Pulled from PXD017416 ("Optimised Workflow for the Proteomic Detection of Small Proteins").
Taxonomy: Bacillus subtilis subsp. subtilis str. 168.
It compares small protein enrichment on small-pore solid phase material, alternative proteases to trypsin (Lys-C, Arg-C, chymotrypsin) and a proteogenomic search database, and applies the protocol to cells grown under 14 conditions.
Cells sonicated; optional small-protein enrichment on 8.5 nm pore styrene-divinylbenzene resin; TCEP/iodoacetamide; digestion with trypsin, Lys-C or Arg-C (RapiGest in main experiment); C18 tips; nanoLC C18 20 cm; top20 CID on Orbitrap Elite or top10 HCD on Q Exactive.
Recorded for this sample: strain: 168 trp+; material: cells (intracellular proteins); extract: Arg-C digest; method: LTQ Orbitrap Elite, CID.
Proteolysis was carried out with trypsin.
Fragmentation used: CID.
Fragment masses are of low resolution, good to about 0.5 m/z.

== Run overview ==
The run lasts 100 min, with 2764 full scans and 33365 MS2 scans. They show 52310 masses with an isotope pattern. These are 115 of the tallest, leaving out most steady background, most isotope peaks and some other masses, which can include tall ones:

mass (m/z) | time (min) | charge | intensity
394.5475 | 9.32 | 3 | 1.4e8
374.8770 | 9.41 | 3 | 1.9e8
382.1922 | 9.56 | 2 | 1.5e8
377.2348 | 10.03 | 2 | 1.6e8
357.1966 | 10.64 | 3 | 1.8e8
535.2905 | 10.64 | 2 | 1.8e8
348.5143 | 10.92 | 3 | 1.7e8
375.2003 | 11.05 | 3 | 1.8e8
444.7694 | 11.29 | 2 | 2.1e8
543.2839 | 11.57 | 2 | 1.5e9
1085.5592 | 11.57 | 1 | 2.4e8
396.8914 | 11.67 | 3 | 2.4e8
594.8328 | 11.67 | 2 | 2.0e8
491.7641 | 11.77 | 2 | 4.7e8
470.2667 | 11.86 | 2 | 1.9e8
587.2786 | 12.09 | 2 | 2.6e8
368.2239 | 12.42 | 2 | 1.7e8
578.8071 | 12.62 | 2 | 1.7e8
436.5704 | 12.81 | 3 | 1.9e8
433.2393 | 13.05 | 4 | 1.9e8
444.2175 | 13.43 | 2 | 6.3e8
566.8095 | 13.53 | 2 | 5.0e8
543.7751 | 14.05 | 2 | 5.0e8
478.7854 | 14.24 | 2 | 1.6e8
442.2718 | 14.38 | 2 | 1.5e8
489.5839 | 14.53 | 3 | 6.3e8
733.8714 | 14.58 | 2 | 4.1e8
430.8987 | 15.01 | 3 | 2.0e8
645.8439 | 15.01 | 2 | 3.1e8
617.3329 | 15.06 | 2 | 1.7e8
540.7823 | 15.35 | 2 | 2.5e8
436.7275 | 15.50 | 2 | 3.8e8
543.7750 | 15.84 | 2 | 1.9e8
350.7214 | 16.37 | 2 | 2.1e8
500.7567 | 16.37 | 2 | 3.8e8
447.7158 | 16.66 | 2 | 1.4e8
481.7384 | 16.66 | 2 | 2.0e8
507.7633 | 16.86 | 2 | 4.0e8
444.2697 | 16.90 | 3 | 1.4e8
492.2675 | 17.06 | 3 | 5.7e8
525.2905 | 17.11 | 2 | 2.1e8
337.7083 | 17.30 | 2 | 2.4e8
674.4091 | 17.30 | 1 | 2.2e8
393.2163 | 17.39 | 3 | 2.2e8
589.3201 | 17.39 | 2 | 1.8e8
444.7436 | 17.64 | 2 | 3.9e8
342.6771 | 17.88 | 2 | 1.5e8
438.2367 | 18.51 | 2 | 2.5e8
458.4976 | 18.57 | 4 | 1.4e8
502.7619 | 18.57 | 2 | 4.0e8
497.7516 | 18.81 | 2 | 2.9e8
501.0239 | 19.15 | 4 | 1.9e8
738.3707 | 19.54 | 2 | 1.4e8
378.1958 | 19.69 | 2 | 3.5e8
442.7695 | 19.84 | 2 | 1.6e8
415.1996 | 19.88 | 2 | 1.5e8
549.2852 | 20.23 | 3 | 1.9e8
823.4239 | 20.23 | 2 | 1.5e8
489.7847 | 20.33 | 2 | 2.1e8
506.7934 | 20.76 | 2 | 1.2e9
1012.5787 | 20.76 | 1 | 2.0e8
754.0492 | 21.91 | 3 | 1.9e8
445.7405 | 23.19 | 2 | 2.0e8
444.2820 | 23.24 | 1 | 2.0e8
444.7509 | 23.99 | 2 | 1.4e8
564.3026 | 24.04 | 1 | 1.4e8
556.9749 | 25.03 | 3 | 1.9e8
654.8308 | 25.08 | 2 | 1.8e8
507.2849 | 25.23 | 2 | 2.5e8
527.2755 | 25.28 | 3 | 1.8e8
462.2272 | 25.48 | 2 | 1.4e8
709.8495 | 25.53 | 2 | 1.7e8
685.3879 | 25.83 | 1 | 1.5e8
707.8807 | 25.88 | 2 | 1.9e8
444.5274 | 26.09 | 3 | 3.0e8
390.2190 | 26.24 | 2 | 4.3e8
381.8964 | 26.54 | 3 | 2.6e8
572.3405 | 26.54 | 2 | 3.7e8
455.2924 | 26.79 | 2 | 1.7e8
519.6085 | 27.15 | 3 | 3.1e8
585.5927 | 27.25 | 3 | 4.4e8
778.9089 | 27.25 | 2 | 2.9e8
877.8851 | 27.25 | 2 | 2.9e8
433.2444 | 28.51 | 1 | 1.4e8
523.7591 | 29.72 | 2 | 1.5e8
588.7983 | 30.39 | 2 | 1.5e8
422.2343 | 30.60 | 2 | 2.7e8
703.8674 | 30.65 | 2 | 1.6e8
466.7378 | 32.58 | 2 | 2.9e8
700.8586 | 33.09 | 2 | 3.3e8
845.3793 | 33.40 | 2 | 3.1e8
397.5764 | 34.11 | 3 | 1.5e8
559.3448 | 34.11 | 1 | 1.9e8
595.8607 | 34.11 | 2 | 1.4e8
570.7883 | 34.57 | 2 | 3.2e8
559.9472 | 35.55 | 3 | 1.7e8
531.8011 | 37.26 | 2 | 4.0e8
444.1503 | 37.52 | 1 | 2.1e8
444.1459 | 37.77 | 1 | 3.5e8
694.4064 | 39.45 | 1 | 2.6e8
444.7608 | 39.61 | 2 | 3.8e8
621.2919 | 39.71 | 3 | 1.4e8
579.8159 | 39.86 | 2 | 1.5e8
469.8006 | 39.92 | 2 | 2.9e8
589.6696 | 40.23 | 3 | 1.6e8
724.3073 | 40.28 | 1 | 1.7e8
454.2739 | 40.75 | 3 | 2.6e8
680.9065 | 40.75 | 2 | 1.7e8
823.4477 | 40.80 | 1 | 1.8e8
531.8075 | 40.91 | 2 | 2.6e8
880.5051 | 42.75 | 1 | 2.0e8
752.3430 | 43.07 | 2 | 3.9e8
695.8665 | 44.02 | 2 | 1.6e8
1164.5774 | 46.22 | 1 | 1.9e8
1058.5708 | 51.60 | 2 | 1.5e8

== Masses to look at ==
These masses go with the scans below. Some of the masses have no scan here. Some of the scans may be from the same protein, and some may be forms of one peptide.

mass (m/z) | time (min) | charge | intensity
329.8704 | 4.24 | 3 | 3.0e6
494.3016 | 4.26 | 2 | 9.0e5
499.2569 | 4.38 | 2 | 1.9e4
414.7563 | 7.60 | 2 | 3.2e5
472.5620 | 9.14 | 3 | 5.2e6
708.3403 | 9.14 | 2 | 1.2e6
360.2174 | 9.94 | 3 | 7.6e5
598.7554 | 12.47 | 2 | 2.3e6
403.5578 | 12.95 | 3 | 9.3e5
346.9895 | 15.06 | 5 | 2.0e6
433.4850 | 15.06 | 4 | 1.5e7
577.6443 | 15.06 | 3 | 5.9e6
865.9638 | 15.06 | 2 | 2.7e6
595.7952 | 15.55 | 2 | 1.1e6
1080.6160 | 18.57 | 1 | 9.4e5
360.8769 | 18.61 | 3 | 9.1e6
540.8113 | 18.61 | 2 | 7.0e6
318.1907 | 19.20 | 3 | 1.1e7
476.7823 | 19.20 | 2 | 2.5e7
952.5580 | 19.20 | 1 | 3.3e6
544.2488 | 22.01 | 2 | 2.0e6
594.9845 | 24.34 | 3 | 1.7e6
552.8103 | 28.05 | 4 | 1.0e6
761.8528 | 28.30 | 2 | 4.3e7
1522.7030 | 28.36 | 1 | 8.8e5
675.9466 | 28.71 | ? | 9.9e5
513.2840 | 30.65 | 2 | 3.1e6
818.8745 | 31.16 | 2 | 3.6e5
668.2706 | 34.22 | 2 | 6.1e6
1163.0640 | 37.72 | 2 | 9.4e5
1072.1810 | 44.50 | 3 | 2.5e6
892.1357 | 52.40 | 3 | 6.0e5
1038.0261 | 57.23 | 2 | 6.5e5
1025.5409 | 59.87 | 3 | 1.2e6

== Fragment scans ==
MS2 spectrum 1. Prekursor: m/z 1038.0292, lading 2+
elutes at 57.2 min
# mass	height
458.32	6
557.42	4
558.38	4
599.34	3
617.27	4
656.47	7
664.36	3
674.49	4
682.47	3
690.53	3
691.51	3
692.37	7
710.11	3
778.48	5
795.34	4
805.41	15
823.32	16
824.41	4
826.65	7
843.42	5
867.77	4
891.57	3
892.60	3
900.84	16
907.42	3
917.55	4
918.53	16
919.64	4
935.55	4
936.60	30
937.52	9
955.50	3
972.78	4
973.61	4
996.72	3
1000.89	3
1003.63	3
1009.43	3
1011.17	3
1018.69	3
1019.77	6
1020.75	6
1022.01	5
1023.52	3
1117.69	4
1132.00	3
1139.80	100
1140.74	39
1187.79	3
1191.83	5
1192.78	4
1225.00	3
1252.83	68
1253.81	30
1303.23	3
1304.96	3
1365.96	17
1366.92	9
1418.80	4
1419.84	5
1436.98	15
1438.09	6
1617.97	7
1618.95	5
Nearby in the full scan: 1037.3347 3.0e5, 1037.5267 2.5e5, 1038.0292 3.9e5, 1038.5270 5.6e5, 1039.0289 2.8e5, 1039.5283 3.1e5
Peak annotations: y4 458.32, y5 557.42, y6 656.47, y8 826.65, y11 1139.80, y12 1252.83, y13 1365.96, y14 1436.98, y19++ 972.78, b8 823.32, b9 936.60, b14 1419.84, b16 1617.97, b7-H2O 692.37, b8-H2O 805.41, b9-H2O 918.53, a7 682.47, b8 13C 824.41, b9-H2O 13C 919.64, b9 13C 937.52, y11 13C 1140.74, y12 13C 1253.81, y13 13C 1366.92, y14 13C 1438.09, b16 13C 1618.95
Matches:
* MMGDGFAILPSEGIVVSPVR - 99%
Source protein: PTS system glucose-specific EIICBA component (ptsG, P20166)

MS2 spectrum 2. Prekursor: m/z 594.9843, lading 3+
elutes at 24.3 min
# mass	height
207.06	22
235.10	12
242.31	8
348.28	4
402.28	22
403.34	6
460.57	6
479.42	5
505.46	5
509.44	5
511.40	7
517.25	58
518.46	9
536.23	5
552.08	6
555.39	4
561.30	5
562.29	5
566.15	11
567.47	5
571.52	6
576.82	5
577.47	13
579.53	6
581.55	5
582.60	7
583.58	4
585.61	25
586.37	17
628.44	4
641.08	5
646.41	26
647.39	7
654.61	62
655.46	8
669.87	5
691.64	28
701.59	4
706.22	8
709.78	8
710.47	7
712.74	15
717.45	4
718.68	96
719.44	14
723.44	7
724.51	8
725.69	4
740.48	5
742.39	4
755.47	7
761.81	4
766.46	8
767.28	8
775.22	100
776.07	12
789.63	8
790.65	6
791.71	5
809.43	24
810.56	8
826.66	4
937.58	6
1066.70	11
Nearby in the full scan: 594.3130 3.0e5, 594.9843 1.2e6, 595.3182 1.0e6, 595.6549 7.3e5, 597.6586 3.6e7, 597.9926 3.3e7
Peak annotations: y3 402.28, y4 517.25, y5 646.41, y6 809.43, y7 937.58, y8 1066.70, y10++ 654.61, y11++ 718.68, y12++ 775.22, y13+++ 566.15, b2 235.10, b3 348.28, b6 717.45, b11++ 691.64, y5-H2O 628.44, a2 207.06, y3 13C 403.34, y5 13C 647.39, y6 13C 810.56
Matches:
* SFIKIKEQYEDVQR - 99%
Source protein: Regulatory protein YlbF (ylbF, O34412)

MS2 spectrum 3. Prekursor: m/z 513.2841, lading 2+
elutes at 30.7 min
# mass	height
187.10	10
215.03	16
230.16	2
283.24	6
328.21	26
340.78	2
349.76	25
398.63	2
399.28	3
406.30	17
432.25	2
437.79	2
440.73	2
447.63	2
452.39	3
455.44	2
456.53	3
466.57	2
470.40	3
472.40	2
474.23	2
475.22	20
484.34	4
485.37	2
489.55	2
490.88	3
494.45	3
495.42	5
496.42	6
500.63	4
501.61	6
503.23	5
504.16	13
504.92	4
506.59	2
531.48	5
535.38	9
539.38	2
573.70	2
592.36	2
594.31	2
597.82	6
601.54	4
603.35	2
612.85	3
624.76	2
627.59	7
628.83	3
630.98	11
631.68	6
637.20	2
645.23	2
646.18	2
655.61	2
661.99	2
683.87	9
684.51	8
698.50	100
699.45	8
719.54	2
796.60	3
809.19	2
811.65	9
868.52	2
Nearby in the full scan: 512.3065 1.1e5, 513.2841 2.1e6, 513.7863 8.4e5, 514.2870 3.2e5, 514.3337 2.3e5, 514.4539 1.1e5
Peak annotations: y4 472.40, y6 698.50, y6++ 349.76, y7 811.65, y7++ 406.30, b2 215.03, b3 328.21, a2 187.10, p-H2O++ 504.16, y6 13C 699.45
Matches:
* DVIPETPVR - 98%
Source protein: Uncharacterized HTH-type transcriptional regulator YvaP (yvaP, O32238)

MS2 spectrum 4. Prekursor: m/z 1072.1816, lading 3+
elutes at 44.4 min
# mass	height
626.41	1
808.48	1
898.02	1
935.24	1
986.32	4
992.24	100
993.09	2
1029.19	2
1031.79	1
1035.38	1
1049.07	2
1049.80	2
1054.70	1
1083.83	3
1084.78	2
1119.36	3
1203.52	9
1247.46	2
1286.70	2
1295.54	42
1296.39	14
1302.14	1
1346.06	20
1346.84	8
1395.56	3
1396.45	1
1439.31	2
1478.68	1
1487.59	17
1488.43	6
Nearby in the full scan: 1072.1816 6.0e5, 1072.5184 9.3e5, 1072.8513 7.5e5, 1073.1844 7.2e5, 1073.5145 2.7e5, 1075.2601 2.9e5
Peak annotations: y18++ 986.32, y20++ 1083.83, y21++ 1119.36, y23++ 1203.52, y25++ 1295.54, y26++ 1346.06, y27++ 1395.56, y29++ 1487.59, y29+++ 992.24
Matches:
* IQPSVTPSPAAPPSTDQLMMEKMMGSAGLNK - 90%
Source protein: Uncharacterized protein YwdI (ywdI, P39617)

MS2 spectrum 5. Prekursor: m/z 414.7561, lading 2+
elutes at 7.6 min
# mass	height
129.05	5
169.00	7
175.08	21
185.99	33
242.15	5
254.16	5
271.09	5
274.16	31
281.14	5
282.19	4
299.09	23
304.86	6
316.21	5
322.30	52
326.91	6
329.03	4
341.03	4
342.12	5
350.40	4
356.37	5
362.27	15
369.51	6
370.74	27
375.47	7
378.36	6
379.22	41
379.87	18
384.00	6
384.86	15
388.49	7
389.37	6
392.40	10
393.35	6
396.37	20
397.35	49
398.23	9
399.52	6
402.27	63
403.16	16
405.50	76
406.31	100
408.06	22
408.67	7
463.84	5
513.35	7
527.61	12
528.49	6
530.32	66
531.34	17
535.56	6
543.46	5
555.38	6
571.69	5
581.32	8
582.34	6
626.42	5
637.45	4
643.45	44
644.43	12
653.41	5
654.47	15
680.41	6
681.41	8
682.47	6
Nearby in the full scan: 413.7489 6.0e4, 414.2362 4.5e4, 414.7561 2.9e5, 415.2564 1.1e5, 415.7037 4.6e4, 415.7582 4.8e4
Peak annotations: y1 175.08, y2 274.16, y3 402.27, y4 530.32, y5 643.45, y5++ 322.30, y6++ 379.22, b2 185.99, b3 299.09, b5 555.38, b6 654.47, y4-NH3 513.35, b2-NH3 169.00, b3-H2O 281.14, a3 271.09, p-H2O++ 405.50, y3 13C 403.16, y4 13C 531.34, y5 13C 644.43
Matches:
* ANLQKVR - 99%
Source protein: Large ribosomal subunit protein bL28 (rpmB, P37807)

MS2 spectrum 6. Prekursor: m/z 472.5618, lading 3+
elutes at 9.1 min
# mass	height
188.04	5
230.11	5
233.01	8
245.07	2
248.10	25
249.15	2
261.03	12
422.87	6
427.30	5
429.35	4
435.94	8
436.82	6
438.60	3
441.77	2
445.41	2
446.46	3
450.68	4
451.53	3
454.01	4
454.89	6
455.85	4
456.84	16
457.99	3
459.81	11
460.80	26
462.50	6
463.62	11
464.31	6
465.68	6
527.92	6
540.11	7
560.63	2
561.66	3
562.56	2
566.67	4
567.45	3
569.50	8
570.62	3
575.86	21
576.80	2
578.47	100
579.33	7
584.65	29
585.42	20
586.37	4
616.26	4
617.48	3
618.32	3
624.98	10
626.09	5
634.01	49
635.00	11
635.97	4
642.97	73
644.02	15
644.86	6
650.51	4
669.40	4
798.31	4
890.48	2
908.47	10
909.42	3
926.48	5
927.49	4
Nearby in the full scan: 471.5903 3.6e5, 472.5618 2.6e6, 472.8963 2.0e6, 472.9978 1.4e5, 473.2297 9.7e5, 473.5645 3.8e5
Peak annotations: y2 248.10, y4 540.11, y5 669.40, y6 798.31, y7 926.48, y7++ 463.62, y8++ 527.92, y9++ 578.47, y10++ 642.97, b2 261.03, b5 618.32, b9++ 584.65, y2-H2O 230.11, y7-H2O 908.47, y9-H2O++ 569.50, y10-H2O++ 634.01, b9-H2O++ 575.86, a2 233.01, y7-H2O 13C 909.42, y7 13C 927.49
Matches:
* METKKEEYETK - 99%
Source protein: Uncharacterized protein YjzI (yjzI, C0H3Z3)

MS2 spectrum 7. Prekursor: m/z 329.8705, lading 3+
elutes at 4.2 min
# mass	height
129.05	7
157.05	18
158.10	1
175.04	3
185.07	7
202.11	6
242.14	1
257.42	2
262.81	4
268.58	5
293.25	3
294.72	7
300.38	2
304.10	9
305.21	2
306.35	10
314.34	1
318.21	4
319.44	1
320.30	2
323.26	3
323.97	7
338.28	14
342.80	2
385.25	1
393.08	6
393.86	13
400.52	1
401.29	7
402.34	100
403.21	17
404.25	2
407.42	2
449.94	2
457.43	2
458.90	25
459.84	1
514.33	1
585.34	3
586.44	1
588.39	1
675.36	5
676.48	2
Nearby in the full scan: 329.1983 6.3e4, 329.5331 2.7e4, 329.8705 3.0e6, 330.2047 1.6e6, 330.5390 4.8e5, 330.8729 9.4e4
Peak annotations: y1 175.04, y2 304.10, y3 403.21, y3++ 202.11, y5++ 294.72, y6 675.36, y6++ 338.28, y7++ 402.34, y8++ 458.90, y8+++ 306.35, b2 185.07, b6 585.34, b6++ 293.25, b7++ 342.80, y3 13C 404.25, b6 13C 586.44, y6 13C 676.48
Matches:
* ALKSGKVER - 99%
Source protein: Large ribosomal subunit protein bL28 (rpmB, P37807)

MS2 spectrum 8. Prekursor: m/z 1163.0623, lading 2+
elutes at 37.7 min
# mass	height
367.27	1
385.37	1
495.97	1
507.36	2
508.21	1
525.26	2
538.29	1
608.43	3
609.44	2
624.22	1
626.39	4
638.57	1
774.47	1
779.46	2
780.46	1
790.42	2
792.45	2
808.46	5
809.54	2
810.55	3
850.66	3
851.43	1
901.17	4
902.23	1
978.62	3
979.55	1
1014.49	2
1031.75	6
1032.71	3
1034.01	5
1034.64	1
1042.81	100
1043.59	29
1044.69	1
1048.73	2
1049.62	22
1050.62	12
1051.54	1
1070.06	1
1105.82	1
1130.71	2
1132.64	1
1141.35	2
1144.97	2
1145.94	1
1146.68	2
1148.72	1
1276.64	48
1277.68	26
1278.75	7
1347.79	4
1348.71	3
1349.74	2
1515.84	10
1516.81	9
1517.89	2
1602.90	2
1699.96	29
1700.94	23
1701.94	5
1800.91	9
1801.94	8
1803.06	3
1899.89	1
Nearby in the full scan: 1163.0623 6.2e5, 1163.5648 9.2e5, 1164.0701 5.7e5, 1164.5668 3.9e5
Against scan 4, the neutral mass is about 889.41 Da lighter. Shifted by that mass, divided by the ion's charge: scan 4's y25++ to 850.66 (y16++ here), y26++ to 901.17 (y17++ here), y29++ to 1042.81 (y20++ here).
Peak annotations: y4 538.29, y6 779.46, y11 1276.64, y12 1347.79, y14 1515.84, y15 1602.90, y16 1699.96, y16++ 850.66, y17 1800.91, y17++ 901.17, y20++ 1042.81, b6 626.39, b8 810.55, b10 978.62, b11 1049.62, b12 1146.68, b5-H2O 507.36, b6-H2O 608.43, b11-H2O 1031.75, y6 13C 780.46, b10 13C 979.55, b11 13C 1050.62, y11 13C 1277.68, y12 13C 1348.71, y14 13C 1516.81, y16 13C 1700.94, y17 13C 1801.94
Matches:
* IQPSVTPSPAAPPSTDQLMMEK - 99%
Source protein: Uncharacterized protein YwdI (ywdI, P39617)

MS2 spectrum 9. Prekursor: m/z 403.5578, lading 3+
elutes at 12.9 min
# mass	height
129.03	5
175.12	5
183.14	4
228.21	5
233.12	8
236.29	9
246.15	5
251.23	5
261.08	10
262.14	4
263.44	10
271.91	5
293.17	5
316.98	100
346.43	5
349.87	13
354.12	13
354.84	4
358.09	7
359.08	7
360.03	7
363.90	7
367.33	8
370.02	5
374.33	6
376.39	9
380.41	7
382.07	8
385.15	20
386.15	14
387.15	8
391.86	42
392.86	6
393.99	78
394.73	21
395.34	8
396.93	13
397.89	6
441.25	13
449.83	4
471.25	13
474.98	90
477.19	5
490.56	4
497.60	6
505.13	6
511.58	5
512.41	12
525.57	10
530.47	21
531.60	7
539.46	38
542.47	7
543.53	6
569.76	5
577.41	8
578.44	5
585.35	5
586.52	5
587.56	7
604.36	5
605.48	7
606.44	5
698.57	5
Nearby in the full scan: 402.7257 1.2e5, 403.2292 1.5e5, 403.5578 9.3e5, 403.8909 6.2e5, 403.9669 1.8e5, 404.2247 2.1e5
Peak annotations: y1 175.12, y2 246.15, y3 374.33, y4 471.25, y4++ 236.29, y5 585.35, y6 698.57, y6++ 349.87, y8++ 474.98, y8+++ 316.98, y9++ 539.46, b2 261.08, y9-H2O++ 530.47, a2 233.12
Matches:
* MEHLLNPKAR - 99%
Source protein: Probable N-acetyl-LL-diaminopimelate aminotransferase (dapX, P16524)

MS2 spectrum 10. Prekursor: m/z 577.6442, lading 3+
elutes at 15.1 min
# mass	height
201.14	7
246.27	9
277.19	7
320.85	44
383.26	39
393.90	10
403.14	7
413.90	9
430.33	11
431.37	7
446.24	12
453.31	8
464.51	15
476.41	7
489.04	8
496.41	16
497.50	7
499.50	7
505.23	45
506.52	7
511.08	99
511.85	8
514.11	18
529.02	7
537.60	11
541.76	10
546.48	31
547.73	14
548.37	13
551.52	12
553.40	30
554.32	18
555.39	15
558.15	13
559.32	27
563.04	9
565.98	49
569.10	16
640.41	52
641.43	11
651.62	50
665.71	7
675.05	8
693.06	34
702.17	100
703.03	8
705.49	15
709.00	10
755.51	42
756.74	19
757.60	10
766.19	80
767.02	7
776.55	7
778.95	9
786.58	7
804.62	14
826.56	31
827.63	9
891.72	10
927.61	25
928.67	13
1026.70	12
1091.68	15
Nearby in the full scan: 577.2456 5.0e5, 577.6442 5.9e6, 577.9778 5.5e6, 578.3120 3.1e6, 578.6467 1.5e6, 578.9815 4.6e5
Peak annotations: y2 246.27, y3 383.26, y4 496.41, y5 553.40, y5++ 277.19, y6 640.41, y6++ 320.85, y7 755.51, y8 826.56, y8++ 413.90, y9 927.61, y9++ 464.51, y10 1026.70, y10++ 514.11, y12++ 651.62, y13++ 702.17, y14++ 766.19, y14+++ 511.08, y11-H2O++ 569.10, b5-NH3 559.32, b7-NH3 786.58, y6 13C 641.43, y8 13C 827.63, y9 13C 928.67
Matches:
* AQKTFKVTADSGIHAR picked at isotope +1 - 90%

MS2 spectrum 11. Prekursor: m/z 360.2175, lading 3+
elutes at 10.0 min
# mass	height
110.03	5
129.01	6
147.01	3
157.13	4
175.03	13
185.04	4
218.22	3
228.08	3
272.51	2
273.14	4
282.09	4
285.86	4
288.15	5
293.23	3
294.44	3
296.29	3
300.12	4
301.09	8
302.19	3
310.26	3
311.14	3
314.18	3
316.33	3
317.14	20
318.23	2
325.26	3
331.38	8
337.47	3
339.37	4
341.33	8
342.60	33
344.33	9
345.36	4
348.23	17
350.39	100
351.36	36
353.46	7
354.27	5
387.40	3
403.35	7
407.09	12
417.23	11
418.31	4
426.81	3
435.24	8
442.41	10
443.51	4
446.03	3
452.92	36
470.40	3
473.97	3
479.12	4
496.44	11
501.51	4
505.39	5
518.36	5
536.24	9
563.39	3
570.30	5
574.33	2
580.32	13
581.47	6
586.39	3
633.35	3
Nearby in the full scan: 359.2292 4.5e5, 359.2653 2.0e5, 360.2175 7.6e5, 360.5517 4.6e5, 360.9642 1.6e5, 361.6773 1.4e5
Peak annotations: y2 288.15, y3 435.24, y4 563.39, y9++ 496.44, y3-H2O 417.23, y1 or b2 175.03, y8++ or b9++ 452.92
Matches:
* SSVKGGKFLR - 99%
Source protein: Uncharacterized protein YjzI (yjzI, C0H3Z3)

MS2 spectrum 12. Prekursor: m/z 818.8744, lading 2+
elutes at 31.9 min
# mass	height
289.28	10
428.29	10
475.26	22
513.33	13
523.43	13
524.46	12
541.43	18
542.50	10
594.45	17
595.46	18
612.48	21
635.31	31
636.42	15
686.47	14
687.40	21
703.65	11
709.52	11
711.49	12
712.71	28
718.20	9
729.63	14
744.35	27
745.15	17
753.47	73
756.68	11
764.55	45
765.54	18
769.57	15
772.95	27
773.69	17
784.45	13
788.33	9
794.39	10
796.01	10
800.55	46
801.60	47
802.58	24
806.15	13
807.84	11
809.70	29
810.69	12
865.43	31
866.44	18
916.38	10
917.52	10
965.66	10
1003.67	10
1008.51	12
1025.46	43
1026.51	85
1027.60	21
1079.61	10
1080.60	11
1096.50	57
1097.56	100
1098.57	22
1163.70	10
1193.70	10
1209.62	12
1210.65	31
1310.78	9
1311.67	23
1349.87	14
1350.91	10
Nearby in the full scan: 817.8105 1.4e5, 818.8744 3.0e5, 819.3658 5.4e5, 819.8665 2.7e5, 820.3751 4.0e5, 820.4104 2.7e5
Peak annotations: y2 289.28, y4 475.26, y5 635.31, y6 764.55, y7 865.43, y8 1025.46, y9 1096.50, y10 1209.62, y13++ 769.57, b4 428.29, b5 541.43, b6 612.48, b5-H2O 523.43, b6-H2O 594.45, b6-NH3 595.46, y8++ or a5 513.33, y5 13C 636.42, y6 13C 765.54, y7 13C 866.44
Matches:
* VNITLAC[Carbamidomethyl]TEC[Carbamidomethyl]GERN - 99%
Source protein: Large ribosomal subunit protein bL33A (rpmGA, P56849)

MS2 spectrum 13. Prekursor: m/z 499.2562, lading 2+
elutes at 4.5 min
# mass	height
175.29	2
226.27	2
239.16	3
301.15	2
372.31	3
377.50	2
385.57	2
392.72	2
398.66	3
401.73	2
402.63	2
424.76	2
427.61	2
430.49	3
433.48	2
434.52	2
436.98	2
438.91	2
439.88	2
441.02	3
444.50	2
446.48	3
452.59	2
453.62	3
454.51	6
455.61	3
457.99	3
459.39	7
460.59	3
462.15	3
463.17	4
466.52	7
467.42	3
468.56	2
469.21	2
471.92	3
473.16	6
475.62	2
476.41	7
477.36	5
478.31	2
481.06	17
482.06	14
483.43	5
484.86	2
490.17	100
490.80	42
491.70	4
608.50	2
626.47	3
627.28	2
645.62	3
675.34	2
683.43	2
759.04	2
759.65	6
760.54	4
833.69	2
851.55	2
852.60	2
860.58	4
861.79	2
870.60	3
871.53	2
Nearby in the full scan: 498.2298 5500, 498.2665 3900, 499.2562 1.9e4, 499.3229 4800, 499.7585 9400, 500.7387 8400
Peak annotations: y3 372.31, y4 459.39, y7 759.65, y8 860.58, b2 239.16, b6 626.47, b8 851.55, b6-H2O 608.50, p-H2O++ 490.17, y7 13C 760.54
Matches:
* HTNVSSPQK - 98%
Source protein: Small ribosomal subunit protein uS12 (rpsL, P21472)

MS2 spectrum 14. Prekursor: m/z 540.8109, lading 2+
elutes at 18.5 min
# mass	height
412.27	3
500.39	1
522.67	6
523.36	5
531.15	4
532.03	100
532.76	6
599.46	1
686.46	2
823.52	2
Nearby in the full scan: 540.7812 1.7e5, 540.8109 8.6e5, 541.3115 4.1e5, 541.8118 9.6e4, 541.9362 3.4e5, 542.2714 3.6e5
Peak annotations: y4 500.39, y5 599.46, y6 686.46, y7 823.52, y7++ 412.27, p-H2O++ 532.03
Matches:
* QEHSVVLIR - 95%
Source protein: Small ribosomal subunit protein uS12 (rpsL, P21472)

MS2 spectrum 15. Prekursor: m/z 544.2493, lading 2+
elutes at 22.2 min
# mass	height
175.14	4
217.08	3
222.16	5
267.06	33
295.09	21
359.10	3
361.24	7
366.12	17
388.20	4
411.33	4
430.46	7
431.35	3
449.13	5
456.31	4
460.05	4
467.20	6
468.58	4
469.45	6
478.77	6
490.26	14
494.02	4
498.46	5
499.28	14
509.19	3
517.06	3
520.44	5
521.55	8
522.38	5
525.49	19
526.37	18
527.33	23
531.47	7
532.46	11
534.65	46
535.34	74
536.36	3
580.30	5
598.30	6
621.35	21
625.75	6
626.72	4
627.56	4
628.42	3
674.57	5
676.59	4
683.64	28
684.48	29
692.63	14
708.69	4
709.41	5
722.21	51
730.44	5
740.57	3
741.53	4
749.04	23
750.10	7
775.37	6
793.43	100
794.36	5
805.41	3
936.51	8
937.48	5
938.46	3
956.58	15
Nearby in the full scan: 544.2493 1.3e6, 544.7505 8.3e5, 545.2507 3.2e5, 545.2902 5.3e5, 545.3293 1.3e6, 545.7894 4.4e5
Peak annotations: y1 175.14, y3 361.24, y4 490.26, y5 621.35, y6 722.21, y7 793.43, y8 956.58, y8++ 478.77, b2 295.09, b3 366.12, b4 467.20, b5 598.30, y7-H2O 775.37, b4-H2O 449.13, b5-H2O 580.30, a2 267.06, p-H2O++ 535.34, y7 13C 794.36
Matches:
* MYATMESVR - 99%
Source protein: Regulatory protein YlbF (ylbF, O34412)

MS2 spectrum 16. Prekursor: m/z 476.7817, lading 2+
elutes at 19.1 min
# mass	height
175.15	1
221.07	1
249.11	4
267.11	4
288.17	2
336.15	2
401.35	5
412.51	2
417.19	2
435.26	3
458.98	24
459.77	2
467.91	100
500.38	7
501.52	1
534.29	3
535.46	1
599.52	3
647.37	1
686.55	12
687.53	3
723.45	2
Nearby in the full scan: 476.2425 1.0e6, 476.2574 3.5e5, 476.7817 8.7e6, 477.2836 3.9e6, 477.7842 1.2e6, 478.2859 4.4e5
Relative to scan 14, the neutral mass is about 128.06 Da lighter. Shared peaks include scan 14's y4, y5, y6 and y7++.
Peak annotations: y1 175.15, y3 401.35, y4 500.38, y5 599.52, y6 686.55, y7++ 412.51, b2 267.11, b2-H2O 249.11, b3-H2O 336.15, b4-H2O 435.26, b5-H2O 534.29, b6-H2O 647.37, p-H2O++ 467.91, y4 13C 501.52, b5-H2O 13C 535.46, y6 13C 687.53
Matches:
* EHSVVLIR - 99%
Source protein: Small ribosomal subunit protein uS12 (rpsL, P21472)

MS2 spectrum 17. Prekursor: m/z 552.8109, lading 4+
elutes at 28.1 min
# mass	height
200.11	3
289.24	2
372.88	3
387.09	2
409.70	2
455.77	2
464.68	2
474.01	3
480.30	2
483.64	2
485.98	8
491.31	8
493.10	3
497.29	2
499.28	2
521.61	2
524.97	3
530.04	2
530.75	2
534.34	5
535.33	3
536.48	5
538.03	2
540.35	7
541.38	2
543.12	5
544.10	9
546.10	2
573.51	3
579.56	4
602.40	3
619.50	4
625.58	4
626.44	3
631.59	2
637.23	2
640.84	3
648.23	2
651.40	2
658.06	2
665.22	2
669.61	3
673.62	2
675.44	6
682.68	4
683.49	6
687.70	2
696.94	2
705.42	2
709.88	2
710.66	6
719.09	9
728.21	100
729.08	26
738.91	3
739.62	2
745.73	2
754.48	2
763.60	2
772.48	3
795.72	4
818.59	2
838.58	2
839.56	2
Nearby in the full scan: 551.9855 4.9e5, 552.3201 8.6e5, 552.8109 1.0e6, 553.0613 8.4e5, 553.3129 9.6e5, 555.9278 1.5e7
Peak annotations: y5 491.31, y6 619.50, y14++ 719.09, b6 625.58, b15++ 795.72
Matches:
* GKILNVFPTKHAIGLQSDGGR - 99%
Source protein: PTS system glucose-specific EIICBA component (ptsG, P20166)

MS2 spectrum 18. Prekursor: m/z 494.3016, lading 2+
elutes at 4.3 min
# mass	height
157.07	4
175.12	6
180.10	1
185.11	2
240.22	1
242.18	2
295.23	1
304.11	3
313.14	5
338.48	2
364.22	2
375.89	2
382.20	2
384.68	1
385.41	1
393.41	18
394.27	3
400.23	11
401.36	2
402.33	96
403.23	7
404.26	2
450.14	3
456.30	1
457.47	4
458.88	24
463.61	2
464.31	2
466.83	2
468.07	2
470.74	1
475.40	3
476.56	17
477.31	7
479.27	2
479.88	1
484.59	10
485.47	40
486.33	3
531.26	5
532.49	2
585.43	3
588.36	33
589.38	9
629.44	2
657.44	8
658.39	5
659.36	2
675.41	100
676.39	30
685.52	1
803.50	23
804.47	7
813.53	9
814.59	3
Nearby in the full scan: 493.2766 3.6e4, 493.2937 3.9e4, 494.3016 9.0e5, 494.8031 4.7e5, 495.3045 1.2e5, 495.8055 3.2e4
Same neutral mass as scan 7, in a different charge state and at about the same time. The peaks in common include that scan's b2, b6, y1, y2, y3, y6, y7++ and y8++.
Peak annotations: y1 175.12, y2 304.11, y3 403.23, y4 531.26, y5 588.36, y6 675.41, y7 803.50, y7++ 402.33, y8++ 458.88, b2 185.11, b3 313.14, b4 400.23, b6 585.43, b8 813.53, y6-H2O 657.44, y7-H2O++ 393.41, b4-H2O 382.20, p-H2O++ 485.47, b4 13C 401.36, y3 13C 404.26, y5 13C 589.38, y6 13C 676.39, y7 13C 804.47, b8 13C 814.59
Matches:
* ALKSGKVER - 99%
Source protein: Large ribosomal subunit protein bL28 (rpmB, P37807)

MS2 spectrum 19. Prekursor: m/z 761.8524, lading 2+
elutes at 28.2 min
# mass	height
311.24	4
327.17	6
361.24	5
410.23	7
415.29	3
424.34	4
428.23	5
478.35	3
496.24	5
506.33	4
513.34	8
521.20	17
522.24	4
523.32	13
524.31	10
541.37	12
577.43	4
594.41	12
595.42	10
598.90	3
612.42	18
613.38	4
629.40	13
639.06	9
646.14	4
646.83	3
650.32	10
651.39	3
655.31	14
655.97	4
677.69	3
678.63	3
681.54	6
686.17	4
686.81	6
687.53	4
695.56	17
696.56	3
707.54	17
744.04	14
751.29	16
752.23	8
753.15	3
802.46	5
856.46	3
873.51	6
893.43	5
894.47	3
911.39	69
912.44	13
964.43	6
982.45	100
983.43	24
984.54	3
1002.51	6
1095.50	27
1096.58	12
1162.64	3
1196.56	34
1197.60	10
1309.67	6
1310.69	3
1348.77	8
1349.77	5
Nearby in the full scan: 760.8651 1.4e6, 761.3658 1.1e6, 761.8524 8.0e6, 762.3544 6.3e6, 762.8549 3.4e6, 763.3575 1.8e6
Against scan 12, this peptide measures about 114.04 Da lighter. Recurring here: that scan's b4, b5 and b6. Moved by the same mass: scan 12's y4 to 361.24 (y3 here), y5 to 521.20 (y4 here), y6 to 650.32 (y5 here), y7 to 751.29 (y6 here), y8 to 911.39 (y7 here).
Peak annotations: y3 361.24, y4 521.20, y5 650.32, y6 751.29, y7 911.39, y8 982.45, y9 1095.50, y10 1196.56, y10++ 598.90, y11 1309.67, y11++ 655.31, b3 327.17, b4 428.23, b5 541.37, b6 612.42, b8 873.51, b9 1002.51, b10 1162.64, b12 1348.77, y7-H2O 893.43, y8-H2O 964.43, b4-H2O 410.23, b5-H2O 523.32, b6-H2O 594.41, b8-NH3 856.46, a5 513.34, y4 13C 522.24, b6 13C 613.38, y5 13C 651.39, y6 13C 752.23, y7-H2O 13C 894.47, y7 13C 912.44, y8 13C 983.43, y9 13C 1096.58, y10 13C 1197.60, y11 13C 1310.69, b12 13C 1349.77
Matches:
* VNITLAC[Carbamidomethyl]TEC[Carbamidomethyl]GER - 99%
Source protein: Large ribosomal subunit protein bL33A (rpmGA, P56849)

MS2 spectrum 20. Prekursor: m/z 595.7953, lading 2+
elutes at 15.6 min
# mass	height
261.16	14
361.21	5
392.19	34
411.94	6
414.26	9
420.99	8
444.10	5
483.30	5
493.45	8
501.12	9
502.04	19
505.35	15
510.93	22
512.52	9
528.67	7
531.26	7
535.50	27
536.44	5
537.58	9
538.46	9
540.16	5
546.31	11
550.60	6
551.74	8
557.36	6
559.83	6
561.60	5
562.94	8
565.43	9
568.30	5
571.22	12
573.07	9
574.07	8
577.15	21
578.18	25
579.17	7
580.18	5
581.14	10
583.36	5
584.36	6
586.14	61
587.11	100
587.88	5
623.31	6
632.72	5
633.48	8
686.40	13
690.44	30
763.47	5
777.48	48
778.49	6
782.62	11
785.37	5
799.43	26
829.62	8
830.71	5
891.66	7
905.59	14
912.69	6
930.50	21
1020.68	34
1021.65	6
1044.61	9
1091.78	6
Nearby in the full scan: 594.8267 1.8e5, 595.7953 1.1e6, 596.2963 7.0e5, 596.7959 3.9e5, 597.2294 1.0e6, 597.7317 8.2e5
Peak annotations: y2 261.16, y3 392.19, y4 505.35, y5 633.48, y6 690.44, y7 777.48, y8 905.59, y9 1020.68, y9++ 510.93, y10++ 546.31, b4 414.26, b7 686.40, b8 799.43, b9 930.50, b10 1044.61, b5-H2O 483.30, p-H2O++ 587.11, y7 13C 778.49, y9 13C 1021.65
Matches:
* VADQSGQIMNK - 99%
Source protein: Uncharacterized protein YtxH (ytxH, P40780)

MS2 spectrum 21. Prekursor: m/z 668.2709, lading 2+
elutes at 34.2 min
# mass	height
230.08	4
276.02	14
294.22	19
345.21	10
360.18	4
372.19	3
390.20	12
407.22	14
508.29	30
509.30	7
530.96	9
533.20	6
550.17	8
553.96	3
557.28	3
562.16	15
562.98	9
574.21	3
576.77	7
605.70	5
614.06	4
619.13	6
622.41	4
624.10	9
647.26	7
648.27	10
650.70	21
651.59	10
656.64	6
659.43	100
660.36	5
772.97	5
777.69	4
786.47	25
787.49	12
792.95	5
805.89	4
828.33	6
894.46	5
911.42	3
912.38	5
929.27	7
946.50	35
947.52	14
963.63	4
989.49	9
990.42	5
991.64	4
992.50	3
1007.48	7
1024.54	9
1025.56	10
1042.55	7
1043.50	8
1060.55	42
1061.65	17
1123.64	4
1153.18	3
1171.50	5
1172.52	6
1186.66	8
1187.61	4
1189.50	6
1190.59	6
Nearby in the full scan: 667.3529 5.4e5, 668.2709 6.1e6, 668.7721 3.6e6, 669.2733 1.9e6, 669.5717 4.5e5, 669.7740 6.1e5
Peak annotations: y2 294.22, y3 407.22, y4 508.29, y6 786.47, y7 946.50, y8 1060.55, y8++ 530.96, b2 276.02, b3 390.20, b4 550.17, b6 828.33, b7 929.27, b9 1189.50, y8-NH3 1043.50, b3-H2O 372.19, b4-NH3 533.20, b5-H2O 647.26, b5-NH3 648.27, b7-H2O 911.42, b7-NH3 912.38, b8-H2O 1024.54, b9-H2O 1171.50, b9-NH3 1172.52, p-H2O++ 659.43, y4 13C 509.30, y6 13C 787.49, y7 13C 947.52, y8 13C 1061.65, b9 13C 1190.59
Matches:
* C[Carbamidomethyl]DNC[Carbamidomethyl]DYTLFK - 99%
Source protein: Uncharacterized protein YjzI (yjzI, C0H3Z3) (or a close relative)

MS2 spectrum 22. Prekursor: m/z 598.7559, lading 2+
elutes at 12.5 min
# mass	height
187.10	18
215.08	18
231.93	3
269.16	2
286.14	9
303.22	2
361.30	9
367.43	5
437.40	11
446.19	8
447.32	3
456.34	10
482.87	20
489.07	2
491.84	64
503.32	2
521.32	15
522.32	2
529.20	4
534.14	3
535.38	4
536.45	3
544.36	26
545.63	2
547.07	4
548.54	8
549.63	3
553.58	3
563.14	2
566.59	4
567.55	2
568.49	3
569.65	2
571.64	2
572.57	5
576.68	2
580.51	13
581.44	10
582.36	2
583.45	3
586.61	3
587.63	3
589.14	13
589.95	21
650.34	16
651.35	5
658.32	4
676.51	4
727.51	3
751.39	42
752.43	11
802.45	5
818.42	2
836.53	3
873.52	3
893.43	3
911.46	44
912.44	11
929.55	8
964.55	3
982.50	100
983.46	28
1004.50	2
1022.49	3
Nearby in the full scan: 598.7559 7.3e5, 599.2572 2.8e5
Compared with scan 19, this peptide measures about 326.19 Da lighter. Recurring here: scan 19's y3, y4, y5, y6, y7 and y8. Shifted by that mass, divided by the ion's charge: scan 19's b5 to 215.08 (b2 here), b9 to 676.51 (b6 here), b10 to 836.53 (b7 here), b12 to 1022.49 (b9 here), y11++ to 491.84 (y8++ here).
Peak annotations: y3 361.30, y4 521.32, y5 650.34, y6 751.39, y7 911.46, y7++ 456.34, y8 982.50, y8++ 491.84, b2 215.08, b6 676.51, b7 836.53, b9 1022.49, y4-H2O 503.32, y8-H2O++ 482.87, b6-H2O 658.32, b7-H2O 818.42, b9-H2O 1004.50, a2 187.10, b3 or y2-H2O 286.14, p-H2O++ 589.95, y4 13C 522.32, y5 13C 651.35, y6 13C 752.43, y7 13C 912.44, y8 13C 983.46
Matches:
* TLAC[Carbamidomethyl]TEC[Carbamidomethyl]GER - 99%
Source protein: Large ribosomal subunit protein bL33A (rpmGA, P56849)

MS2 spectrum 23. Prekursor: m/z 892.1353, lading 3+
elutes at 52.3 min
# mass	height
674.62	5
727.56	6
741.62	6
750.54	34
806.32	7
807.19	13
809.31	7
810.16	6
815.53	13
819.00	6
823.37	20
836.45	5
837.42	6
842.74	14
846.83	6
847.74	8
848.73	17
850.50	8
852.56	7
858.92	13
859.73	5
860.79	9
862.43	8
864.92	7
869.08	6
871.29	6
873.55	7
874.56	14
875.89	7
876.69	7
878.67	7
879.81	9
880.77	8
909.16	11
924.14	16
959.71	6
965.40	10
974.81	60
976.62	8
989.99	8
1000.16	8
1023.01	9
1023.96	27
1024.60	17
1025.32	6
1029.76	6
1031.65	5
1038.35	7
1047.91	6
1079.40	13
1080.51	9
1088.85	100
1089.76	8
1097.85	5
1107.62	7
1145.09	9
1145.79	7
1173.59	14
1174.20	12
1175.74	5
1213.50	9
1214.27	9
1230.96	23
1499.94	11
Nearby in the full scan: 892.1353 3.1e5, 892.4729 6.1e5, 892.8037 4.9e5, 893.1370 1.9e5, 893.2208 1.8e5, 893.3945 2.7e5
Peak annotations: y15++ 807.19, y18++ 974.81, y19++ 1023.96, y20++ 1088.85, y21++ 1145.09, y23++ 1230.96, b7 727.56, b16++ 819.00, y16-H2O++ 879.81, y14++ or b15++ 750.54, b24+++ or y24-H2O+++ 848.73, b22++ or y22++ 1173.59, y14 or b15 1499.94
Matches:
* LTNGIEVTAYIPGIGHNLQEHSVVL - 90%
Source protein: Small ribosomal subunit protein uS12 (rpsL, P21472)

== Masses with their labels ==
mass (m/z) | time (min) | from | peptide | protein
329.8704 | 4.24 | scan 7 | ALKSGKVER | rpmB
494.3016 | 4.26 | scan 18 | ALKSGKVER | rpmB
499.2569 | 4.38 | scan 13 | HTNVSSPQK | rpsL
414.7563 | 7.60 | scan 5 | ANLQKVR | rpmB
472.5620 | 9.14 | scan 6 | METKKEEYETK | yjzI
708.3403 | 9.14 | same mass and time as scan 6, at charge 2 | METKKEEYETK | yjzI
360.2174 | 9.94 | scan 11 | SSVKGGKFLR | yjzI
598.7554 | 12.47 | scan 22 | TLAC[Carbamidomethyl]TEC[Carbamidomethyl]GER | rpmGA
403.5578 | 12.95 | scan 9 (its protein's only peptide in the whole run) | MEHLLNPKAR | dapX (rests on one peptide)
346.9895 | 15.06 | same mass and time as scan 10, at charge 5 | AQKTFKVTADSGIHAR picked at isotope +1 | -
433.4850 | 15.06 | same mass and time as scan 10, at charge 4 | AQKTFKVTADSGIHAR picked at isotope +1 | -
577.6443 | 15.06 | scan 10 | AQKTFKVTADSGIHAR picked at isotope +1 | -
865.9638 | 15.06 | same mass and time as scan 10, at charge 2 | AQKTFKVTADSGIHAR picked at isotope +1 | -
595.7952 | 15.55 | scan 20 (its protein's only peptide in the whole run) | VADQSGQIMNK | ytxH (rests on one peptide)
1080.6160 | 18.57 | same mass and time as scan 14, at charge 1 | QEHSVVLIR | rpsL
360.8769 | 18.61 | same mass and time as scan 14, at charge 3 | QEHSVVLIR | rpsL
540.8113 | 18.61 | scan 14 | QEHSVVLIR | rpsL
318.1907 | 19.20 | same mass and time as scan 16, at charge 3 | EHSVVLIR | rpsL
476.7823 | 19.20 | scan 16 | EHSVVLIR | rpsL
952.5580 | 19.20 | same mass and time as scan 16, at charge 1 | EHSVVLIR | rpsL
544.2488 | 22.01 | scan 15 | MYATMESVR | ylbF
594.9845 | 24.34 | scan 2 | SFIKIKEQYEDVQR | ylbF
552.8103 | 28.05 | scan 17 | GKILNVFPTKHAIGLQSDGGR | ptsG
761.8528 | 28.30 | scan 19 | VNITLAC[Carbamidomethyl]TEC[Carbamidomethyl]GER | rpmGA
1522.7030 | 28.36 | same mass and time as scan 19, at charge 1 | VNITLAC[Carbamidomethyl]TEC[Carbamidomethyl]GER | rpmGA
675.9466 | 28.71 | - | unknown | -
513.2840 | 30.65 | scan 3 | DVIPETPVR | yvaP
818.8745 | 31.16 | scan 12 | VNITLAC[Carbamidomethyl]TEC[Carbamidomethyl]GERN | rpmGA
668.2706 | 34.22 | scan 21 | C[Carbamidomethyl]DNC[Carbamidomethyl]DYTLFK | yjzI (or a close relative)
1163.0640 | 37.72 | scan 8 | IQPSVTPSPAAPPSTDQLMMEK | ywdI
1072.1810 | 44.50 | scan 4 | IQPSVTPSPAAPPSTDQLMMEKMMGSAGLNK | ywdI
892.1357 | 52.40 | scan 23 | LTNGIEVTAYIPGIGHNLQEHSVVL | rpsL
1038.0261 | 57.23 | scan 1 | MMGDGFAILPSEGIVVSPVR | ptsG
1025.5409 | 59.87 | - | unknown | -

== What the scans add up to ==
- Scans 1 and 17: 2 peptides of PTS system glucose-specific EIICBA component (ptsG, P20166). These scans cover residues 575-615 of its 699 residues.
- Scans 2 and 15: 2 peptides of Regulatory protein YlbF (ylbF, O34412). These scans cover residues 1-9 and 49-62 of its 149 residues.
- Scans 4 and 8: 2 peptides of Uncharacterized protein YwdI (ywdI, P39617). These scans cover residues 54-84 of its 105 residues.
- Scans 5, 7 and 18: 2 peptides of Large ribosomal subunit protein bL28 (rpmB, P37807). These scans cover residues 31-37 and 53-61 of its 62 residues.
- Scans 6, 11 and 21: 3 peptides of Uncharacterized protein YjzI (yjzI, C0H3Z3). These scans cover residues 1-11 and 32-51 of its 62 residues. 1 of the peptides could also come from a close relative.
- Scans 12, 19 and 22: 3 peptides of Large ribosomal subunit protein bL33A (rpmGA, P56849). These scans cover residues 3-16 of its 49 residues.
- Scans 13, 14, 16 and 23: 4 peptides of Small ribosomal subunit protein uS12 (rpsL, P21472). These scans cover residues 35-43 and 70-96 of its 138 residues.